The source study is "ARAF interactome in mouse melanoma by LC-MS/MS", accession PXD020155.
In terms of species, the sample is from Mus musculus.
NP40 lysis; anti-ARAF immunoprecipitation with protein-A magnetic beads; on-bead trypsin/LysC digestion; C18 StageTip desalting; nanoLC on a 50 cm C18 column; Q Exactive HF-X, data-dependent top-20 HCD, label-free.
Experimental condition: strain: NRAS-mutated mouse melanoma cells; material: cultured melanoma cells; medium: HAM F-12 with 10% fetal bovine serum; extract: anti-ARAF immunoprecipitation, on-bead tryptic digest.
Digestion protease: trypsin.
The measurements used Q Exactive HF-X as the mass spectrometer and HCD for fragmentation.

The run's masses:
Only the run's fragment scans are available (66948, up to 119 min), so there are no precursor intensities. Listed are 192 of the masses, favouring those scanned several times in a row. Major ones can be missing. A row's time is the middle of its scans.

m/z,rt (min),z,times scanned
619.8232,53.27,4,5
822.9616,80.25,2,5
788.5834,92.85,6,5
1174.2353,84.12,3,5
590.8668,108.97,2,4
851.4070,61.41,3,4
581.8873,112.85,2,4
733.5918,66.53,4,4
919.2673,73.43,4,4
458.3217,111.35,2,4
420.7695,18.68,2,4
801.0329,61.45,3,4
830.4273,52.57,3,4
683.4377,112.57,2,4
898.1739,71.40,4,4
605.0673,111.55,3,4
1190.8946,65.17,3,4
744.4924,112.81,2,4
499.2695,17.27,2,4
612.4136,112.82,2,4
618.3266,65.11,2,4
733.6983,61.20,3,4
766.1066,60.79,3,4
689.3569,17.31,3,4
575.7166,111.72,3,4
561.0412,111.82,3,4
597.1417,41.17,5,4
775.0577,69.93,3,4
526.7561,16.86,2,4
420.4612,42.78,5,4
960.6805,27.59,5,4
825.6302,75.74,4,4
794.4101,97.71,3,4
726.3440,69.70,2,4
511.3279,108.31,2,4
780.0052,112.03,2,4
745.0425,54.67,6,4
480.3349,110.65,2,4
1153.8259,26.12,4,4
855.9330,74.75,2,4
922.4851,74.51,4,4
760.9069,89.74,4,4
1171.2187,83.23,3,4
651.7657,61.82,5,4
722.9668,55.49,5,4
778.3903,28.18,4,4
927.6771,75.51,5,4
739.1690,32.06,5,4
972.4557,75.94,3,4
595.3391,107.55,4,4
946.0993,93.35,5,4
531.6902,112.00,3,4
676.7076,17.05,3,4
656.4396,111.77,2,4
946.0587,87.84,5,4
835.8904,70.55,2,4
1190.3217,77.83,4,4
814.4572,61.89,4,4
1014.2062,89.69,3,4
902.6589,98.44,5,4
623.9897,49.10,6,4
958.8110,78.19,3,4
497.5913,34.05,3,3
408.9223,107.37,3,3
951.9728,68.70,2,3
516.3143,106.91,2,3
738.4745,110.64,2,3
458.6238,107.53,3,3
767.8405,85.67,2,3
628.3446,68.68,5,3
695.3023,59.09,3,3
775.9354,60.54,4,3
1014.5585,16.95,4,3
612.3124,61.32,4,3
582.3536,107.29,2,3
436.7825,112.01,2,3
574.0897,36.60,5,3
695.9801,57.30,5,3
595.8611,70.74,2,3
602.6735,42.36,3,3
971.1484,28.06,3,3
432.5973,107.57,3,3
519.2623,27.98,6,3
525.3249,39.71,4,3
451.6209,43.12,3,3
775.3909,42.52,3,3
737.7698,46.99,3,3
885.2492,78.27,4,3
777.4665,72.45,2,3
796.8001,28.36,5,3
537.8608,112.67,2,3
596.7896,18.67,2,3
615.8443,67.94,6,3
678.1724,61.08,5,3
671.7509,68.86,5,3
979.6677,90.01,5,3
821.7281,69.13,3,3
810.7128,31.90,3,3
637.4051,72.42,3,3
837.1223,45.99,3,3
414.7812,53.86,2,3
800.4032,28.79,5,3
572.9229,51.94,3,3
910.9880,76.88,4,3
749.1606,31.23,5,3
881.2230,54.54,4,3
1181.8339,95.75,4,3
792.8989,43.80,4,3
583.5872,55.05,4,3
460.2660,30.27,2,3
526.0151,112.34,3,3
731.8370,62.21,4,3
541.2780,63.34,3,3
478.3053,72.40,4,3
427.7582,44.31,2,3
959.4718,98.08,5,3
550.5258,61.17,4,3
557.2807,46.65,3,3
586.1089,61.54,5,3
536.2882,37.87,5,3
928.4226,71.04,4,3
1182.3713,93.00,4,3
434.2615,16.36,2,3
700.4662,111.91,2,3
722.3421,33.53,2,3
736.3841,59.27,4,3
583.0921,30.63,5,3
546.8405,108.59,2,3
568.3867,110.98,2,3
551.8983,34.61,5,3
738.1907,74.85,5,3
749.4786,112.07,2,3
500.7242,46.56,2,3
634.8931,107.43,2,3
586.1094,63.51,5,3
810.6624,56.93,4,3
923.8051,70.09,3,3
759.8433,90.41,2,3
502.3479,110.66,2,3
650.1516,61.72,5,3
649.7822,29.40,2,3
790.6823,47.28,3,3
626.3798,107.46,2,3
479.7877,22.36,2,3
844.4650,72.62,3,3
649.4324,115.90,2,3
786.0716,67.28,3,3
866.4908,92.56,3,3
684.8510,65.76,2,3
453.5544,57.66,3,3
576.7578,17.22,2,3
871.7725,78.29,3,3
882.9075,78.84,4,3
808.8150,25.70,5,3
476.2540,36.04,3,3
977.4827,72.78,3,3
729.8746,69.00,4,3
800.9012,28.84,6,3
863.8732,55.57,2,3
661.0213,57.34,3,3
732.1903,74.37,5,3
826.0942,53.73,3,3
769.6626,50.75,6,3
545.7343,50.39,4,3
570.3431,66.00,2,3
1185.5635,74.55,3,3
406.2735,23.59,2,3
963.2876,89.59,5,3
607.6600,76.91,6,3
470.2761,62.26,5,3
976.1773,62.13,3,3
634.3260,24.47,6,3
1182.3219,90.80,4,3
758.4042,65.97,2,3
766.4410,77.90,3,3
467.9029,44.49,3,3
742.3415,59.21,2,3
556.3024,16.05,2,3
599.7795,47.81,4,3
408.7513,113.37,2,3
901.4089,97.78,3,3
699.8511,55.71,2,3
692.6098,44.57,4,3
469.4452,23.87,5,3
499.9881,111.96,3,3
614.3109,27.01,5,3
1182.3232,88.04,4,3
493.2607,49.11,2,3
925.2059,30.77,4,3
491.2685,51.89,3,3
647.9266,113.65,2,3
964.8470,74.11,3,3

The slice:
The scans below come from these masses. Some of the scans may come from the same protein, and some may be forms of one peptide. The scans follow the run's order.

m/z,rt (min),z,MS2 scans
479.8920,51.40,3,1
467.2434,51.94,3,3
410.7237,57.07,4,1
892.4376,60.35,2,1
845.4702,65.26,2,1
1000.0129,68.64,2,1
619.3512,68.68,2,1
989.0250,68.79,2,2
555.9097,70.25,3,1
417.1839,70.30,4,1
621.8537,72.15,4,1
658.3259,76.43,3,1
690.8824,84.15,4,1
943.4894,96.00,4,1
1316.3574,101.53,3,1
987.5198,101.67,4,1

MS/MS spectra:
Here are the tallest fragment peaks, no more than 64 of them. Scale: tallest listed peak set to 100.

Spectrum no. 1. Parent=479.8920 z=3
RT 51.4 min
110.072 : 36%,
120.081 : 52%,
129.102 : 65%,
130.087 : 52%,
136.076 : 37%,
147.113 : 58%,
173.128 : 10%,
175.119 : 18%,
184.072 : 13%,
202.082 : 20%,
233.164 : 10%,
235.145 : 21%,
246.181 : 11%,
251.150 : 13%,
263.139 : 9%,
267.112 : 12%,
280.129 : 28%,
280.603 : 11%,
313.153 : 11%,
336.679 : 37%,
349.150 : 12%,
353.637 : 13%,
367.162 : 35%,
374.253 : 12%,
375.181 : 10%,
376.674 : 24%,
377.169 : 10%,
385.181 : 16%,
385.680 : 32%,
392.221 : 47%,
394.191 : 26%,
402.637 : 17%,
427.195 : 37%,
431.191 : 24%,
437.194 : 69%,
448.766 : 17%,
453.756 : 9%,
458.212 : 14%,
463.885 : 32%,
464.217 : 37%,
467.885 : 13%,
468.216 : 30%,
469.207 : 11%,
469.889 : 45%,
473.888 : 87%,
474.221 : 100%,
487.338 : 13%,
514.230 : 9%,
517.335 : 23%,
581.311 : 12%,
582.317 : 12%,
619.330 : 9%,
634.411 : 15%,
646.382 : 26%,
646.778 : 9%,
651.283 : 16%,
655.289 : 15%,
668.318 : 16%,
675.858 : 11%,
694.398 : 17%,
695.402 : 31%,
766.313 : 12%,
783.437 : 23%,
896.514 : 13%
Fragment ions: 147.113 y1 +K, 374.253 y3 +AR, 487.338 y4 +L, 634.411 y5 +F, 394.191 y6^2 +D[Cation:Ca], 375.181 b3 +SMR, 651.283 b5 +FE, 402.637 b6^2 +D[Cation:Ca], 129.102 y1-18, 130.087 y1-17, 385.181 y6-18^2, 385.680 y6-17^2, 473.888 parent-18^3, 474.221 parent-17^3, 120.081 immonium F
Suggested sequence: SMRFEDFLARK with a calcium ion in place of two protons (+37.947 Da) (unlocalised)
Reliability: 90%
Other possibilities: none found

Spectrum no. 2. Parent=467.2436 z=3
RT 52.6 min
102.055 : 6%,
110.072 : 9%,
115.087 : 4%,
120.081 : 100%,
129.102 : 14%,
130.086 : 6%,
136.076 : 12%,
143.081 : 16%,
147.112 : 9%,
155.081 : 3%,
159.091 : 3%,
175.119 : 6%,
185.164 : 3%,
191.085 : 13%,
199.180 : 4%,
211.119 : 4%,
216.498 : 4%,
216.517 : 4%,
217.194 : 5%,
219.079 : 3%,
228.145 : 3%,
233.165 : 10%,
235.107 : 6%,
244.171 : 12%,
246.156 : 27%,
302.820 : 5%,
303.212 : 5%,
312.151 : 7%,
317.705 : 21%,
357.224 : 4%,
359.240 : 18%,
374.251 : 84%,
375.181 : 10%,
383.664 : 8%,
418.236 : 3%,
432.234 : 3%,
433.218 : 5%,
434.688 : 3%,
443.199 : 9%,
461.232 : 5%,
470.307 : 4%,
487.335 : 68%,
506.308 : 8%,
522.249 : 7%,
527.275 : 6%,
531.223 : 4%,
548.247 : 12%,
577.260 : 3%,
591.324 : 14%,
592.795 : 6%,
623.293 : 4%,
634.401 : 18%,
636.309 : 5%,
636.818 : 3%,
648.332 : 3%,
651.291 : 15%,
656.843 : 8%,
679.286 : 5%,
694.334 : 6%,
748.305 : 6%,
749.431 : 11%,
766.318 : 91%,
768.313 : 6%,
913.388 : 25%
Relative to scan 1, the neutral mass is about 37.95 Da lighter. The peaks in common include scan 1's b3, b5, y1, y3, y4 and y5. Moved by the same mass, divided by the ion's charge: that scan's b6^2 to 383.664.
Fragment ions: 147.112 y1 +K, 303.212 y2 +R, 374.251 y3 +A, 487.335 y4 +L, 244.171 y4^2, 634.401 y5 +F, 317.705 y5^2, 749.431 y6 +D, 591.324 y9^2 +RFE, 656.843 y10^2 +M, 219.079 b2 +SM, 375.181 b3 +R, 522.249 b4 +F, 651.291 b5 +E, 766.318 b6 +D, 383.664 b6^2, 913.388 b7 +F, 129.102 y1-18, 130.086 y1-17, 357.224 y3-17, 470.307 y4-17, 648.332 y10-17^2, 748.305 b6-18, 191.085 a2, 623.293 a5, 228.145 int(AR), 433.218 int(RFE), 548.247 int(RFED), 102.055 immonium E, 120.081 immonium F
Suggested sequence: SMRFEDFLARK
Reliability: 99%
Other possibilities: none found

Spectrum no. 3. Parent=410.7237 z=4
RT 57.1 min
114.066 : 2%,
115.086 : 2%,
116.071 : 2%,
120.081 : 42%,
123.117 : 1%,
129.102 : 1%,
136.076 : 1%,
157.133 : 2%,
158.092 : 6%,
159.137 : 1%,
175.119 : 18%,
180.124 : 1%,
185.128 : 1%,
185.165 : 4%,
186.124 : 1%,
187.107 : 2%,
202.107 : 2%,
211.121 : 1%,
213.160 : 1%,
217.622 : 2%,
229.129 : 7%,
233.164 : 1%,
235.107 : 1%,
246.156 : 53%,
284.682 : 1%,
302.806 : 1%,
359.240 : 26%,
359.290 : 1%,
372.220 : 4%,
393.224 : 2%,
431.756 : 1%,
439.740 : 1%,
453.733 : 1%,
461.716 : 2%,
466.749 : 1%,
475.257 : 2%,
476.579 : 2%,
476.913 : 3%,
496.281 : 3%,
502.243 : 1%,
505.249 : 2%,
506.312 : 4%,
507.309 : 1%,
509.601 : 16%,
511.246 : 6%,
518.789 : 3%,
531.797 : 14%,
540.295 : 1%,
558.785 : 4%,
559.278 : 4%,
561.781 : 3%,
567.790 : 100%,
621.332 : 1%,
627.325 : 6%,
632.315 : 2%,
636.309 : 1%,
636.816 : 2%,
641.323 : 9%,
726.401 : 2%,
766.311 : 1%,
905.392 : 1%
Fragment ions: 175.119 y1 +R, 246.156 y2 +A, 359.240 y3 +L, 180.124 y3^2, 506.312 y4 +F, 621.332 y5 +D, 636.309 y10^2, 476.579 y11^3 +R, 509.601 y12^3 +V, 213.160 b2 +LV, 372.220 b6^2, 567.790 b9^2 +FED, 641.323 b10^2 +F, 158.092 y1-17, 229.129 y2-17, 726.401 b6-17, 558.785 b9-18^2, 559.278 b9-17^2, 632.315 b10-18^2, 185.165 a2, 157.133 int(LA-28), 185.128 int(LA), 120.081 immonium F, 476.913 y11^3 M+1, 636.816 y10^2 M+1
Suggested sequence: LVRSMRFEDFLAR
Reliability: 99%
Other possibilities: none found

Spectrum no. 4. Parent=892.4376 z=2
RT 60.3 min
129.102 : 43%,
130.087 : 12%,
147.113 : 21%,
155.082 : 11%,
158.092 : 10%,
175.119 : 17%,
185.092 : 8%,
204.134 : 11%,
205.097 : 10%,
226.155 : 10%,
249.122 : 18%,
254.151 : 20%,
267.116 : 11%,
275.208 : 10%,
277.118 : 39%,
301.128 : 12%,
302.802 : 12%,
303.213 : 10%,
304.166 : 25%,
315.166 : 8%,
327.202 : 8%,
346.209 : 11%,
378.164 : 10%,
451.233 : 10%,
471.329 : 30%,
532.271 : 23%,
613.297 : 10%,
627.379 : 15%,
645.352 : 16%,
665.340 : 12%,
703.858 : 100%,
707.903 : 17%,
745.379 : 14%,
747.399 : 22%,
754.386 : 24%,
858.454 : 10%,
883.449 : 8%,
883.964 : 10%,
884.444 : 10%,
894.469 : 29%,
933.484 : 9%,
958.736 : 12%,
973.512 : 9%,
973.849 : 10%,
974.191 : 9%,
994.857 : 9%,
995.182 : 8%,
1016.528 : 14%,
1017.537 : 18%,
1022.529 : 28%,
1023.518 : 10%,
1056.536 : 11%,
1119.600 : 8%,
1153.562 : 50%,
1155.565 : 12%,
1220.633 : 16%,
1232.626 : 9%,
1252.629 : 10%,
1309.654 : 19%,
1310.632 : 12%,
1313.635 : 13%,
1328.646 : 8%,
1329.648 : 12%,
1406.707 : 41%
Fragment ions: 175.119 y1 +R, 303.213 y2 +K, 747.399 y6, 894.469 y7 +F, 1022.529 y8 +Q, 1153.562 y9 +M, 1252.629 y10 +V, 1309.654 y11 +G, 1406.707 y12 +P, 703.858 y12^2, 754.386 y13^2 +T, 277.118 b2 +FE, 378.164 b3 +T, 158.092 y1-17, 745.379 y13-18^2, 613.297 b6-18, 249.122 a2, 155.082 int(PG), 254.151 int(PGV)
Suggested sequence: FETPGVMQFSVEEKR
Reliability: 99%
Other possibilities: none found

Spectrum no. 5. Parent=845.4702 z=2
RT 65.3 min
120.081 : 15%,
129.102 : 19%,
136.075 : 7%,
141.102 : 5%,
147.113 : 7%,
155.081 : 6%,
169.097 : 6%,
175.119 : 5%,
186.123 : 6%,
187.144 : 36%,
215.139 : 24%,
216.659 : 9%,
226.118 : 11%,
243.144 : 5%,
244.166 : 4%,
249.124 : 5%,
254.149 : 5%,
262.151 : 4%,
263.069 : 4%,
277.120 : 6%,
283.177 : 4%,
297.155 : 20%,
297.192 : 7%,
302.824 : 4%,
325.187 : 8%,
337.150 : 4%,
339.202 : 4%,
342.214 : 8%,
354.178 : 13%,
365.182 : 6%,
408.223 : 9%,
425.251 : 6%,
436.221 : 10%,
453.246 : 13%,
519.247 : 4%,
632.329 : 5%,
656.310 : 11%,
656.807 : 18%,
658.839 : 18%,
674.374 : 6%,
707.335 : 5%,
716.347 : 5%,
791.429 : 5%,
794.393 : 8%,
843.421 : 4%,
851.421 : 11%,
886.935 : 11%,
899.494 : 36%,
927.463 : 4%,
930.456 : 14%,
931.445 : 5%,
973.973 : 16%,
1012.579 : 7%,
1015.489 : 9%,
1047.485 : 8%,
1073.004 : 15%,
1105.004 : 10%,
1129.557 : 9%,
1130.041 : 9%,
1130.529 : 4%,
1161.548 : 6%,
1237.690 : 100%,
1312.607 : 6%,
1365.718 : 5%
Fragment ions: 175.119 y1 +R, 262.151 y2 +S, 519.247 y4 +QE, 632.329 y5 +L, 899.494 y8 +PAV, 1012.579 y9 +L, 1237.690 y11 +PQ, 254.149 b3 +VGP, 325.187 b4 +A, 453.246 b5 +Q, 674.374 y12-18^2, 436.221 b5-17, 129.102 a2, 297.192 a4, 425.251 a5, 226.118 int(GPA), 297.155 int(PAQ), 339.202 int(PQL), 354.178 int(QPQ)
Suggested sequence: VGPAQPQLPAVLQESR
Reliability: 99%
Other possibilities: none found

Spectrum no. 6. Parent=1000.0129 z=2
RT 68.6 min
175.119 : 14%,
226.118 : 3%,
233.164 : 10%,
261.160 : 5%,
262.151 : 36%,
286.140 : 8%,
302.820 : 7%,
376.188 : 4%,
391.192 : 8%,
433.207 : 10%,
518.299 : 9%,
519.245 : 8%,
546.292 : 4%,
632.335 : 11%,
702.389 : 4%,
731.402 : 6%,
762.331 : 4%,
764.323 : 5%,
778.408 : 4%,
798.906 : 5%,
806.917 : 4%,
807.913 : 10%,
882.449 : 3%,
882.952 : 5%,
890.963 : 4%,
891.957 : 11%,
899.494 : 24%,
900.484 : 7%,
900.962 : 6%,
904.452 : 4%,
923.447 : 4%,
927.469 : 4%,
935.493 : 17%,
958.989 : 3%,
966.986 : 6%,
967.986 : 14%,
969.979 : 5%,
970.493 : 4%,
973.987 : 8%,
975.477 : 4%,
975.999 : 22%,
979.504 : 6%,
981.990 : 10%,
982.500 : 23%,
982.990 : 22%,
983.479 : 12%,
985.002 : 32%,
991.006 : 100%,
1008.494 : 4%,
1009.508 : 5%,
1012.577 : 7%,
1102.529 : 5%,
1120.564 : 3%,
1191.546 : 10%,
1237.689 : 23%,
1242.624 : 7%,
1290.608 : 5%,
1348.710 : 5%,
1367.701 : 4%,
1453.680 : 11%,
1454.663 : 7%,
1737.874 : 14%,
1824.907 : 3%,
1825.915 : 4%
Fragment ions: none
Suggested sequence: unassigned

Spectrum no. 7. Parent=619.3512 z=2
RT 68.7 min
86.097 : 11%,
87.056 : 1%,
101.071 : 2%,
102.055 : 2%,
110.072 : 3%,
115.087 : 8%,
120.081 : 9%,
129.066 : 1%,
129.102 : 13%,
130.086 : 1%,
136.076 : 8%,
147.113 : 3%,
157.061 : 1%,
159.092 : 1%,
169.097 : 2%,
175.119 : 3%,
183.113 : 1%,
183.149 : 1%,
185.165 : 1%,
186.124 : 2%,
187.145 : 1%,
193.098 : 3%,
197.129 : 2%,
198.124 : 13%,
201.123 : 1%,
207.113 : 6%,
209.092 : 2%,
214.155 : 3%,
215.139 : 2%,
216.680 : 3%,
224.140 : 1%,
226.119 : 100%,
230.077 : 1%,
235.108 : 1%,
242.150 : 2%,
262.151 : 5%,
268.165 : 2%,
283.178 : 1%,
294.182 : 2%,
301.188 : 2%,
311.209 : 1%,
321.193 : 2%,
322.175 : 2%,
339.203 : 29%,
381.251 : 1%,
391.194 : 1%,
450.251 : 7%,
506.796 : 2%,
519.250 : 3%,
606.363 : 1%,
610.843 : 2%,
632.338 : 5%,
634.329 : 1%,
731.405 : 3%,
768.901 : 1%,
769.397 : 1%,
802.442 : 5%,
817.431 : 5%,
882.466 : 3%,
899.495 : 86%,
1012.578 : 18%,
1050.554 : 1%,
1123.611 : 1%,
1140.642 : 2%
Against scan 5, the neutral mass is about 452.24 Da lighter. Shared peaks include scan 5's y1, y2, y4, y5, y8 and y9.
Fragment ions: 175.119 y1 +R, 262.151 y2 +S, 391.194 y3 +E, 519.250 y4 +Q, 632.338 y5 +L, 731.405 y6 +V, 802.442 y7 +A, 899.495 y8 +P, 450.251 y8^2, 1012.578 y9 +L, 506.796 y9^2, 1140.642 y10 +Q, 226.119 b2 +PQ, 339.203 b3 +L, 606.363 b6 +PAV, 882.466 y8-17, 1123.611 y10-17, 209.092 b2-17, 321.193 b3-18, 322.175 b3-17, 198.124 a2, 311.209 a3, 169.097 int(PA), 214.155 int(QL-28), 242.150 int(QL), 268.165 int(PAV), 381.251 int(LPAV), 86.097 immonium L/I, 101.071 immonium Q, 102.055 immonium E
Suggested sequence: PQLPAVLQESR
Reliability: 99%
Other possibilities: none found

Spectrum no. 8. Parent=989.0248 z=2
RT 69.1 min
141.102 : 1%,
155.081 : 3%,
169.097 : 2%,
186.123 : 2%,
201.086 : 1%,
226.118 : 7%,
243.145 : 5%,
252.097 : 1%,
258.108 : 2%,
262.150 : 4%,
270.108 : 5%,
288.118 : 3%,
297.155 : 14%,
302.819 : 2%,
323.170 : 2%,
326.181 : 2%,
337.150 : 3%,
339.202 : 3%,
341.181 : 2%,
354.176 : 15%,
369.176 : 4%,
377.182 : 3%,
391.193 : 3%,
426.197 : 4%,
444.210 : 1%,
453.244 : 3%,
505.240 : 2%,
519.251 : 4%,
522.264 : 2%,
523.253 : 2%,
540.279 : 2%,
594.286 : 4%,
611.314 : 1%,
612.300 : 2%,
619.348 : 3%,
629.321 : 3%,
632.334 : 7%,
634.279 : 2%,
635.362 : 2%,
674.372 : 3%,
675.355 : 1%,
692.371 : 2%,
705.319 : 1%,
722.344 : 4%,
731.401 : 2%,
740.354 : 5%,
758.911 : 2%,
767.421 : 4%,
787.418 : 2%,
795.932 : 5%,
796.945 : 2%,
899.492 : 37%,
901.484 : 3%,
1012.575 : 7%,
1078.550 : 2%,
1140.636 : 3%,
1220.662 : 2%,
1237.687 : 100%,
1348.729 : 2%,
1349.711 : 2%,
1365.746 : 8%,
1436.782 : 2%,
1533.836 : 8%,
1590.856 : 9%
Compared with scan 5, the neutral mass is about 287.11 Da heavier. Shared peaks include scan 5's y2, y4, y5, y8, y9 and y11. Moved by the same mass: that scan's b4 to 612.300 (b7 here), b5 to 740.354 (b8 here).
Fragment ions: 262.150 y2 +SR, 391.193 y3 +E, 519.251 y4 +Q, 632.334 y5 +L, 731.401 y6 +V, 899.492 y8 +PA, 1012.575 y9 +L, 1140.636 y10 +Q, 1237.687 y11 +P, 619.348 y11^2, 1365.746 y12 +Q, 1436.782 y13 +A, 1533.836 y14 +P, 767.421 y14^2, 1590.856 y15 +G, 795.932 y15^2, 201.086 b2 +EA, 288.118 b3 +S, 444.210 b5 +VG, 612.300 b7 +PA, 740.354 b8 +Q, 1078.550 b11 +PQL, 1220.662 y11-17, 1348.729 y12-17, 674.372 y12-18^2, 758.911 y14-17^2, 787.418 y15-17^2, 270.108 b3-18, 369.176 b4-18, 426.197 b5-18, 523.253 b6-18, 594.286 b7-18, 722.344 b8-18, 141.102 int(PA-28), 155.081 int(GP), 169.097 int(PA), 226.118 int(QP), 258.108 int(QE), 297.155 int(PAQ), 339.202 int(PQL), 341.181 int(SVGP), 354.176 int(QPQ), 522.264 int(PAQPQ)
Suggested sequence: EASVGPAQPQLPAVLQESR
Reliability: 99%
Other possibilities: none found

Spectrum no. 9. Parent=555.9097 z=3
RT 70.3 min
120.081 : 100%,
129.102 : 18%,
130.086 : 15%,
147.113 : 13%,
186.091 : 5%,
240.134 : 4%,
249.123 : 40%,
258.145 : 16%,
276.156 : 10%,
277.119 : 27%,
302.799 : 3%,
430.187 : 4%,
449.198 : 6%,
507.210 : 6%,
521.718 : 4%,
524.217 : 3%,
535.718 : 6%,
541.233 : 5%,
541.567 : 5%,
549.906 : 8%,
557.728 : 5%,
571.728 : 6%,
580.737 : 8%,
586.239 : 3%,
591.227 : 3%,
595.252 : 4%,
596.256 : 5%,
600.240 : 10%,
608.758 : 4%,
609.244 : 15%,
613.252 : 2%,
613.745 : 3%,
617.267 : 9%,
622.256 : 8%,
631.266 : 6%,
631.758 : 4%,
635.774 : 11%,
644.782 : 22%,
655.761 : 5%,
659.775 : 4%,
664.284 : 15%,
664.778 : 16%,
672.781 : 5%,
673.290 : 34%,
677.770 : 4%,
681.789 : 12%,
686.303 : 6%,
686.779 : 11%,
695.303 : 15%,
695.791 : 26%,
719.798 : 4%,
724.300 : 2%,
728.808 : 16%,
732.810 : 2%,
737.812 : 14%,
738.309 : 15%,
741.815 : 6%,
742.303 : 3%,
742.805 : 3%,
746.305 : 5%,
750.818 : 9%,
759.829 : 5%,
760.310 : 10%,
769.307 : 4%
Fragment ions: 147.113 y1 +K, 276.156 y2 +E, 596.256 y10^2, 644.782 y11^2 +P, 695.303 y12^2 +T, 759.829 y13^2 +E, 277.119 b2 +FE, 129.102 y1-18, 130.086 y1-17, 258.145 y2-18, 635.774 y11-18^2, 686.303 y12-18^2, 750.818 y13-18^2, 249.123 a2, 549.906 parent-18^3, 120.081 immonium F
Suggested sequence: FETPGVMQFSVEEK with a calcium ion in place of two protons (+37.947 Da) (unlocalised)
Reliability: 40%
Other possibilities: other [60%]

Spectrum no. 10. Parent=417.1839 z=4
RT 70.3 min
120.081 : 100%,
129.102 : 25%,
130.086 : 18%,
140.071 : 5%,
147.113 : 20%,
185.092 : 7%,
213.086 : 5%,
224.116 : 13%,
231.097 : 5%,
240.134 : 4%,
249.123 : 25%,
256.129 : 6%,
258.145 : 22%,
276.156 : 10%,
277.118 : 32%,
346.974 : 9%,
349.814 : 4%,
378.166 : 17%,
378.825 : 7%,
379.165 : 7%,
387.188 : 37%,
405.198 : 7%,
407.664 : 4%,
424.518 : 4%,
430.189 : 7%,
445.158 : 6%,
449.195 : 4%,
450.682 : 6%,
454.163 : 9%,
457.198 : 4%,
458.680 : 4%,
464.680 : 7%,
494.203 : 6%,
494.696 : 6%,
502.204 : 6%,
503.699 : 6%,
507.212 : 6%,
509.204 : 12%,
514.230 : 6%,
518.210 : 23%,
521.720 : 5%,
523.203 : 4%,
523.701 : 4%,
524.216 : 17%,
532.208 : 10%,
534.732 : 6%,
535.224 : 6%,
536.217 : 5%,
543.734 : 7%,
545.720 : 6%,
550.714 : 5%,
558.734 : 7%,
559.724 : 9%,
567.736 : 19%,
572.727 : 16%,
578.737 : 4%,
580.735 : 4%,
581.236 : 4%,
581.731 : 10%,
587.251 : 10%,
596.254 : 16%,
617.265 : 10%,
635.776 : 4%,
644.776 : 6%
Against scan 4, the neutral mass is about 118.15 Da lighter. The peaks in common include scan 4's b2 and b3. Shifted by that mass, divided by the ion's charge: that scan's y12^2 to 644.776 (y11^2 here).
Fragment ions: 147.113 y1 +K, 276.156 y2 +E, 518.210 y8^2, 596.254 y10^2 +GV, 644.776 y11^2 +P, 277.118 b2 +FE, 378.166 b3 +T, 129.102 y1-18, 130.086 y1-17, 258.145 y2-18, 509.204 y8-18^2, 558.734 y9-18^2, 587.251 y10-18^2, 635.776 y11-18^2, 514.230 b5-18, 249.123 a2, 213.086 int(ET-18), 231.097 int(ET), 256.129 int(TPG), 120.081 immonium F
Suggested sequence: FETPGVMQFSVEEK with a calcium ion in place of two protons (+37.947 Da) (unlocalised)
Reliability: 90%
Other possibilities: none found

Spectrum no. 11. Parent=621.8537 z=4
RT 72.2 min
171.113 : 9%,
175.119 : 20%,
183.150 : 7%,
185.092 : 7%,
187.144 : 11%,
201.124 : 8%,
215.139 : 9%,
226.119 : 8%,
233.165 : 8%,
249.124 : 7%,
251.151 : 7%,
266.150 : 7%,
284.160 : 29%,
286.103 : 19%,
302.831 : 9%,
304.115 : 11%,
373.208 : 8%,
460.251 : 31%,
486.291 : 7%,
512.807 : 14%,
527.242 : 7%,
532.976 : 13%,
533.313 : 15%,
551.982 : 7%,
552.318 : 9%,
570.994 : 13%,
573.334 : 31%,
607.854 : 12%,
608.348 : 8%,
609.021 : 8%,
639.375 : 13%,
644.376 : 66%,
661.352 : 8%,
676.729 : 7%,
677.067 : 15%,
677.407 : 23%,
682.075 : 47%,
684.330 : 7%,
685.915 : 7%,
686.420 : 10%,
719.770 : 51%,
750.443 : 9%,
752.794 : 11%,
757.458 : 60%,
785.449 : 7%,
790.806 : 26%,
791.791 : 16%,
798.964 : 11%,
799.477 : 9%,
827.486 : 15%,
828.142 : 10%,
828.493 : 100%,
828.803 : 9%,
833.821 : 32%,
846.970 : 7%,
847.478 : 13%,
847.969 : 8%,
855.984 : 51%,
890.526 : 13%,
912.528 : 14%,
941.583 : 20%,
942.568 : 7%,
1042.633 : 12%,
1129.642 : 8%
Fragment ions: 175.119 y1 +R, 686.420 y5, 1042.633 y8 +SLR, 685.915 y11^2 +NTL, 750.443 y12^2 +E, 798.964 y13^2 +P, 532.976 y13^3, 827.486 y14^2 +G, 551.982 y14^3, 855.984 y15^2 +G, 570.994 y15^3, 912.528 y16^2 +I, 661.352 b6, 677.407 y11-17^2, 846.970 y15-18^2, 847.478 y15-17^2, 183.150 a2, 828.803 parent^3, 533.313 y13^3 M+1, 552.318 y14^3 M+1
Suggested sequence: LPTTTFIGGPENTLSLREIIRR
Reliability: 90%
Other possibilities: none found
Likely interfering peptide: LSTIALALGVER (2+, m/z 621.87): 201.124 b2, 460.251 y4, 486.291 b5, 573.334 y5, 644.376 y6, 757.458 y7, 828.493 y8, 941.583 y9

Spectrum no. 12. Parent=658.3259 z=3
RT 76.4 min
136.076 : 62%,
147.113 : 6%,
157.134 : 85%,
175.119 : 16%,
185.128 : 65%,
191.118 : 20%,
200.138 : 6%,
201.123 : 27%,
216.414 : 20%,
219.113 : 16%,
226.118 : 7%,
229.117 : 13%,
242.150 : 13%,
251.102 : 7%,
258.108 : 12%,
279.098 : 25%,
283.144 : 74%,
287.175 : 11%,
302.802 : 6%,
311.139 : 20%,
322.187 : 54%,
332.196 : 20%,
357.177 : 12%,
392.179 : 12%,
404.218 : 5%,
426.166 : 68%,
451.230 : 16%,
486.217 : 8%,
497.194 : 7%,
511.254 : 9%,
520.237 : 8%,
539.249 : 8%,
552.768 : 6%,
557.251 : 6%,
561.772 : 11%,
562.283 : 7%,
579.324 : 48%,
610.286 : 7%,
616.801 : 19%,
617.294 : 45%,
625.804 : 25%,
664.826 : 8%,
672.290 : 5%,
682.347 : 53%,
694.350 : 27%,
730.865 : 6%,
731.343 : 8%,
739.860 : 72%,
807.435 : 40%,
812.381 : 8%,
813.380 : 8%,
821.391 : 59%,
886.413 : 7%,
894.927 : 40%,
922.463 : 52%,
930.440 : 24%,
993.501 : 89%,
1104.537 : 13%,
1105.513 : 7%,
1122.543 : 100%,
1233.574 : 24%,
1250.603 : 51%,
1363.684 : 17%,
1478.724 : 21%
Fragment ions: 175.119 y1 +R, 322.187 y2 +F, 451.230 y3 +E, 226.118 y3^2, 579.324 y4 +K, 694.350 y5 +D, 807.435 y6 +L, 404.218 y6^2, 922.463 y7 +D, 993.501 y8 +A, 1122.543 y9 +E, 561.772 y9^2, 1250.603 y10 +Q, 625.804 y10^2, 1363.684 y11 +L, 682.347 y11^2, 1478.724 y12 +D, 739.860 y12^2, 821.391 y13^2 +Y, 894.927 y14^2 +F, 930.440 y15^2 +A, 185.128 b2 +LA, 332.196 b3 +F, 610.286 b5 +YD, 1104.537 y9-18, 1105.513 y9-17, 552.768 y9-18^2, 1233.574 y10-17, 616.801 y10-18^2, 617.294 y10-17^2, 731.343 y12-17^2, 812.381 y13-18^2, 886.413 y14-17^2, 157.134 a2, 191.118 int(AF-28), 201.123 int(DL-28), 219.113 int(AF), 229.117 int(DL), 242.150 int(LQ), 251.102 int(YD-28), 258.108 int(QE), 279.098 int(YD), 283.144 int(FY-28), 311.139 int(FY), 357.177 int(DLQ), 392.179 int(YDL), 426.166 int(FYD), 486.217 int(DLQE), 520.237 int(YDLQ), 539.249 int(FYDL), 136.076 immonium Y
Suggested sequence: LAFYDLQEADLDKEFR
Reliability: 99%
Other possibilities: none found

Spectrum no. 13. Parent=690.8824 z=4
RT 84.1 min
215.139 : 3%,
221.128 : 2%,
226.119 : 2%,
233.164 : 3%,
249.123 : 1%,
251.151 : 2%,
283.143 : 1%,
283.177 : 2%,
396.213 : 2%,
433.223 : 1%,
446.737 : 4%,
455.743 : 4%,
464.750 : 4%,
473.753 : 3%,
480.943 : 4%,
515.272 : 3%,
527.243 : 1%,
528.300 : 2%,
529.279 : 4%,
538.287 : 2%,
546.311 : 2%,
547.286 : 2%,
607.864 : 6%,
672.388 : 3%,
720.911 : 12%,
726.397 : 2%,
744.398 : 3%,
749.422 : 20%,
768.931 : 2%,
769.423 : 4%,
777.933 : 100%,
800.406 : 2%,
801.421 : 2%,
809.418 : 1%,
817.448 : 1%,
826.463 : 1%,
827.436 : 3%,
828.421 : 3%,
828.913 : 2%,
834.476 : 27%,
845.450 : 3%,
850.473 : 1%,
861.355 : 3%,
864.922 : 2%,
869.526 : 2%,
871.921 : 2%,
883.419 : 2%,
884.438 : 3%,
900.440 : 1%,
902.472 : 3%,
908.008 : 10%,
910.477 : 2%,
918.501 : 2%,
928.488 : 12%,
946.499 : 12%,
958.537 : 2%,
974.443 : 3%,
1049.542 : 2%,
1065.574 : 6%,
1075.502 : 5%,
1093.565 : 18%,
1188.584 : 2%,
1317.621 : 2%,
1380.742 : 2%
Fragment ions: 607.864 y10^2, 672.388 y11^2 +E, 720.911 y12^2 +P, 480.943 y12^3, 749.422 y13^2 +G, 777.933 y14^2 +G, 834.476 y15^2 +I, 908.008 y16^2 +F, 958.537 y17^2 +T, 433.223 b3 +EFR, 744.398 b6 +LPT, 845.450 b7 +T, 946.499 b8 +T, 473.753 b8^2, 1093.565 b9 +F, 547.286 b9^2, 869.526 y7-17, 768.931 y14-18^2, 769.423 y14-17^2, 529.279 b4-17, 726.397 b6-18, 827.436 b7-18, 828.421 b7-17, 928.488 b8-18, 464.750 b8-18^2, 538.287 b9-18^2, 249.123 a2, 918.501 a8, 1065.574 a9, 215.139 int(TL)
Suggested sequence: EFRLPTTTFIGGPENTLSLREIIR
Reliability: 90%
Other possibilities: none found

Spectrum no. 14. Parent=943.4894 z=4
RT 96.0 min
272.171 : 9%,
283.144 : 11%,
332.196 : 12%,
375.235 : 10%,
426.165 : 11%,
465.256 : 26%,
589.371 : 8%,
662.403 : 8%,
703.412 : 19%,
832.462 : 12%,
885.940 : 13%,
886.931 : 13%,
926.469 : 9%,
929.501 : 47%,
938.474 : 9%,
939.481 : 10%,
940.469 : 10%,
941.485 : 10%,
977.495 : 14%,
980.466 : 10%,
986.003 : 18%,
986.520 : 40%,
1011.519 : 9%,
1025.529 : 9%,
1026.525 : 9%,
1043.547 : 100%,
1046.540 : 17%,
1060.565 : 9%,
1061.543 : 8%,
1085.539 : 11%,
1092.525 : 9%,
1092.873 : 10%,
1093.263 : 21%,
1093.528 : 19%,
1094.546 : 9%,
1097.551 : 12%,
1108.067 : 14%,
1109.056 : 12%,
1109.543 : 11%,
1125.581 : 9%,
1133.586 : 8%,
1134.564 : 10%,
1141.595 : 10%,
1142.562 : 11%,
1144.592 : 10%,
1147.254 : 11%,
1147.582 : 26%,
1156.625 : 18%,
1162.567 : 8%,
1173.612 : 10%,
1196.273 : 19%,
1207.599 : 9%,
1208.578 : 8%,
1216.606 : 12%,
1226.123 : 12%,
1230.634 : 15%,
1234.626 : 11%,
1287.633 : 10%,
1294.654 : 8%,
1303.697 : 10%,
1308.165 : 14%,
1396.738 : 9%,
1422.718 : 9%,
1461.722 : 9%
Fragment ions: 375.235 y3 +SLR, 589.371 y5 +TL, 703.412 y6 +N, 832.462 y7 +E, 929.501 y8 +P, 465.256 y8^2, 986.520 y9 +G, 1043.547 y10 +G, 1156.625 y11 +I, 1303.697 y12 +F, 1060.565 y19^2, 1147.254 y30^3, 1196.273 y31^3 +F, 332.196 b3 +LAF, 980.466 b8, 1133.586 b19^2, 1234.626 b21^2 +TT, 1308.165 b22^2 +F, 1061.543 b28^3, 1025.529 y10-18, 1026.525 y10-17, 1226.123 b21-17^2, 1461.722 b26-17^2, 426.165 int(FYD), 1147.582 y30^3 M+1
Suggested sequence: LAFYDLQEADLDKEFRLPTTTFIGGPENTLSLR
Reliability: 90%
Other possibilities: none found

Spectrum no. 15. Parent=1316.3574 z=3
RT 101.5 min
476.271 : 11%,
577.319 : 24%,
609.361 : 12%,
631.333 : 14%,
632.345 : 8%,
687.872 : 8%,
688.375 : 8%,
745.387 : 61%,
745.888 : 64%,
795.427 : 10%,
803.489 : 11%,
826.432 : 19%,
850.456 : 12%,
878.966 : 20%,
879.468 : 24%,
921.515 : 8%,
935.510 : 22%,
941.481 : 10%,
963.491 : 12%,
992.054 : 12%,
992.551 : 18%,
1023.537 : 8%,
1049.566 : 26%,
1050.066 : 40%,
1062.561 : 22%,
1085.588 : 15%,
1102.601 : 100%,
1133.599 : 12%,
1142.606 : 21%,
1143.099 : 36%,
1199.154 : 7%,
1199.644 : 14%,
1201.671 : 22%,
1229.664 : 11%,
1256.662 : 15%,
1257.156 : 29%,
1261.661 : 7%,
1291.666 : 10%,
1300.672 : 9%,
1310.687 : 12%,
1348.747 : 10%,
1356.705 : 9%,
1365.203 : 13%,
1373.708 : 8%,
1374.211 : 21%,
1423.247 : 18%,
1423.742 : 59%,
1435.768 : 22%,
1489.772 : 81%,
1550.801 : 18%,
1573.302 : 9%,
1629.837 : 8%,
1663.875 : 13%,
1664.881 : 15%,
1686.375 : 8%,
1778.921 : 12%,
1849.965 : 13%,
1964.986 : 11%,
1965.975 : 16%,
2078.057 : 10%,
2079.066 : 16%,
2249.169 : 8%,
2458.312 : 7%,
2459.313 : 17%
Fragment ions: 476.271 y4, 577.319 y5 +T, 803.489 y7 +LI, 1102.601 y10 +PSD, 1201.671 y11 +V, 1348.747 y12 +F, 1435.768 y13 +S, 1550.801 y14 +D, 1663.875 y15 +L, 1778.921 y16 +D, 1849.965 y17 +A, 1964.986 y18 +D, 2078.057 y19 +L, 2458.312 y23, 1229.664 y23^2, 1629.837 y30^2, 632.345 b5, 826.432 b7 +GH, 963.491 b8 +H, 1062.561 b9 +V, 1133.599 b10 +A, 1261.661 b11 +Q, 631.333 b11^2, 687.872 b12^2 +L, 1489.772 b13 +D, 745.387 b13^2, 850.456 b15^2 +PL, 878.966 b16^2 +G, 935.510 b17^2 +I, 992.054 b18^2 +L, 1049.566 b19^2 +D, 1142.606 b21^2 +AD, 1199.154 b22^2 +L, 1256.662 b23^2 +D, 1373.708 b25^2 +SF, 1423.247 b26^2 +V, 1085.588 y10-17, 1291.666 b24-17^2, 1365.203 b25-17^2, 1310.687 parent-17^3, 609.361 int(PLGILD), 688.375 b12^2 M+1, 745.888 b13^2 M+1, 879.468 b16^2 M+1, 992.551 b18^2 M+1, 1050.066 b19^2 M+1, 1143.099 b21^2 M+1, 1257.156 b23^2 M+1, 1374.211 b25^2 M+1, 1664.881 y15 M+1, 1965.975 y18 M+1, 2079.066 y19 M+1, 2459.313 y23 M+1
Suggested sequence: AYQIRGHHVAQLDPLGILDADLDSFVPSDLITTIDK
Reliability: 99%
Other possibilities: none found

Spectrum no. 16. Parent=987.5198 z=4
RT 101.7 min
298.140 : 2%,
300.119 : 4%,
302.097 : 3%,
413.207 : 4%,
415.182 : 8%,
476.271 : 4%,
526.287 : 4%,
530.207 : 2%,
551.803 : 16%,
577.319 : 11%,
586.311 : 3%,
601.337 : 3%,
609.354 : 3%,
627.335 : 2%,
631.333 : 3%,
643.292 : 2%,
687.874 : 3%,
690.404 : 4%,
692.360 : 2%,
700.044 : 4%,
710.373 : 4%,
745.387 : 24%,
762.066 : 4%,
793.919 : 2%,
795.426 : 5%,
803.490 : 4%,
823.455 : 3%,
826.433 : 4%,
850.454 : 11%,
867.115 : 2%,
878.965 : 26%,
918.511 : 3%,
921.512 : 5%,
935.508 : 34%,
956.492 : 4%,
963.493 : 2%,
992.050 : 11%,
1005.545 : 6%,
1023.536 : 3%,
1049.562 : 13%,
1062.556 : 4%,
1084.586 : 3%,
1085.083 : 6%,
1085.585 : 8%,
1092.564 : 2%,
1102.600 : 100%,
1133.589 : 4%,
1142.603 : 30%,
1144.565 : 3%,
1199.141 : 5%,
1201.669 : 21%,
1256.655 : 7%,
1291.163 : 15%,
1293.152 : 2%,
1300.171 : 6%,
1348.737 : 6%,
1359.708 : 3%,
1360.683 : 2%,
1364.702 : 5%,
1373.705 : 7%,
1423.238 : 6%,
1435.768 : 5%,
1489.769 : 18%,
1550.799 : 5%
Same neutral mass as scan 15, in a different charge state and at about the same time. Recurring here: scan 15's y4, y5, y7, y10, y11, y12, y13 and y14.
Fragment ions: 476.271 y4, 577.319 y5 +T, 690.404 y6 +I, 803.490 y7 +L, 918.511 y8 +D, 1005.545 y9 +S, 1102.600 y10 +P, 551.803 y10^2, 1201.669 y11 +V, 601.337 y11^2, 1348.737 y12 +F, 1435.768 y13 +S, 1550.799 y14 +D, 826.433 b7, 963.493 b8 +H, 1062.556 b9 +V, 1133.589 b10 +A, 631.333 b11^2 +Q, 687.874 b12^2 +L, 1489.769 b13 +D, 745.387 b13^2, 793.919 b14^2 +P, 850.454 b15^2 +L, 878.965 b16^2 +G, 586.311 b16^3, 935.508 b17^2 +I, 992.050 b18^2 +L, 1049.562 b19^2 +D, 700.044 b19^3, 1085.083 b20^2 +A, 1142.603 b21^2 +D, 762.066 b21^3, 1199.141 b22^2 +L, 1256.655 b23^2 +D, 1300.171 b24^2 +S, 867.115 b24^3, 1373.705 b25^2 +F, 1423.238 b26^2 +V, 1084.586 y10-18, 1085.585 y10-17, 1291.163 b24-18^2, 1364.702 b25-18^2, 300.119 int(PSD), 302.097 int(DAD), 413.207 int(PSDL), 415.182 int(LDAD), 526.287 int(PSDLI), 627.335 int(PSDLIT)
Suggested sequence: AYQIRGHHVAQLDPLGILDADLDSFVPSDLITTIDK
Reliability: 99%
Other possibilities: none found

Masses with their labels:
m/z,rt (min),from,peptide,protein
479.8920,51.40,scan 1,"SMRFEDFLARK plus a calcium ion in place of two protons (+37.947 Da), site not determined",Ogdhl
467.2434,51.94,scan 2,SMRFEDFLARK,Ogdhl
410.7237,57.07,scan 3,LVRSMRFEDFLAR,Ogdhl
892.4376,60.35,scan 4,FETPGVMQFSVEEKR,Ogdhl
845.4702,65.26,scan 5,VGPAQPQLPAVLQESR,Ogdhl
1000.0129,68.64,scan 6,unlabelled,-
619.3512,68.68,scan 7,PQLPAVLQESR,Ogdhl
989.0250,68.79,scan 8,EASVGPAQPQLPAVLQESR,Ogdhl
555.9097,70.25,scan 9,"FETPGVMQFSVEEK, carrying a calcium ion in place of two protons (+37.947 Da) at an undetermined site (only a guess)","Ogdhl, if the peptide is right"
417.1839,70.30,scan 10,"FETPGVMQFSVEEK and a calcium ion in place of two protons (+37.947 Da), position not fixed by the fragments",Ogdhl
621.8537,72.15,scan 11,LPTTTFIGGPENTLSLREIIRR,Ogdhl
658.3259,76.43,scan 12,LAFYDLQEADLDKEFR,Ogdhl
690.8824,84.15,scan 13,EFRLPTTTFIGGPENTLSLREIIR,Ogdhl
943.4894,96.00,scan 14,LAFYDLQEADLDKEFRLPTTTFIGGPENTLSLR,Ogdhl
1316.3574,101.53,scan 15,AYQIRGHHVAQLDPLGILDADLDSFVPSDLITTIDK,Ogdhl
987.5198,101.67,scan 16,AYQIRGHHVAQLDPLGILDADLDSFVPSDLITTIDK,Ogdhl

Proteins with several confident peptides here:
- Scans 1, 2, 3, 4, 5, 7, 8, 10, 11, 12, 13, 14, 15 and 16: 12 peptides of 2-oxoglutarate dehydrogenase-like, mitochondrial (Ogdhl, B2RXT3). These scans cover residues 80-98, 123-196, 225-239 and 245-258 of its 1010 residues. Scan 9 may belong here too.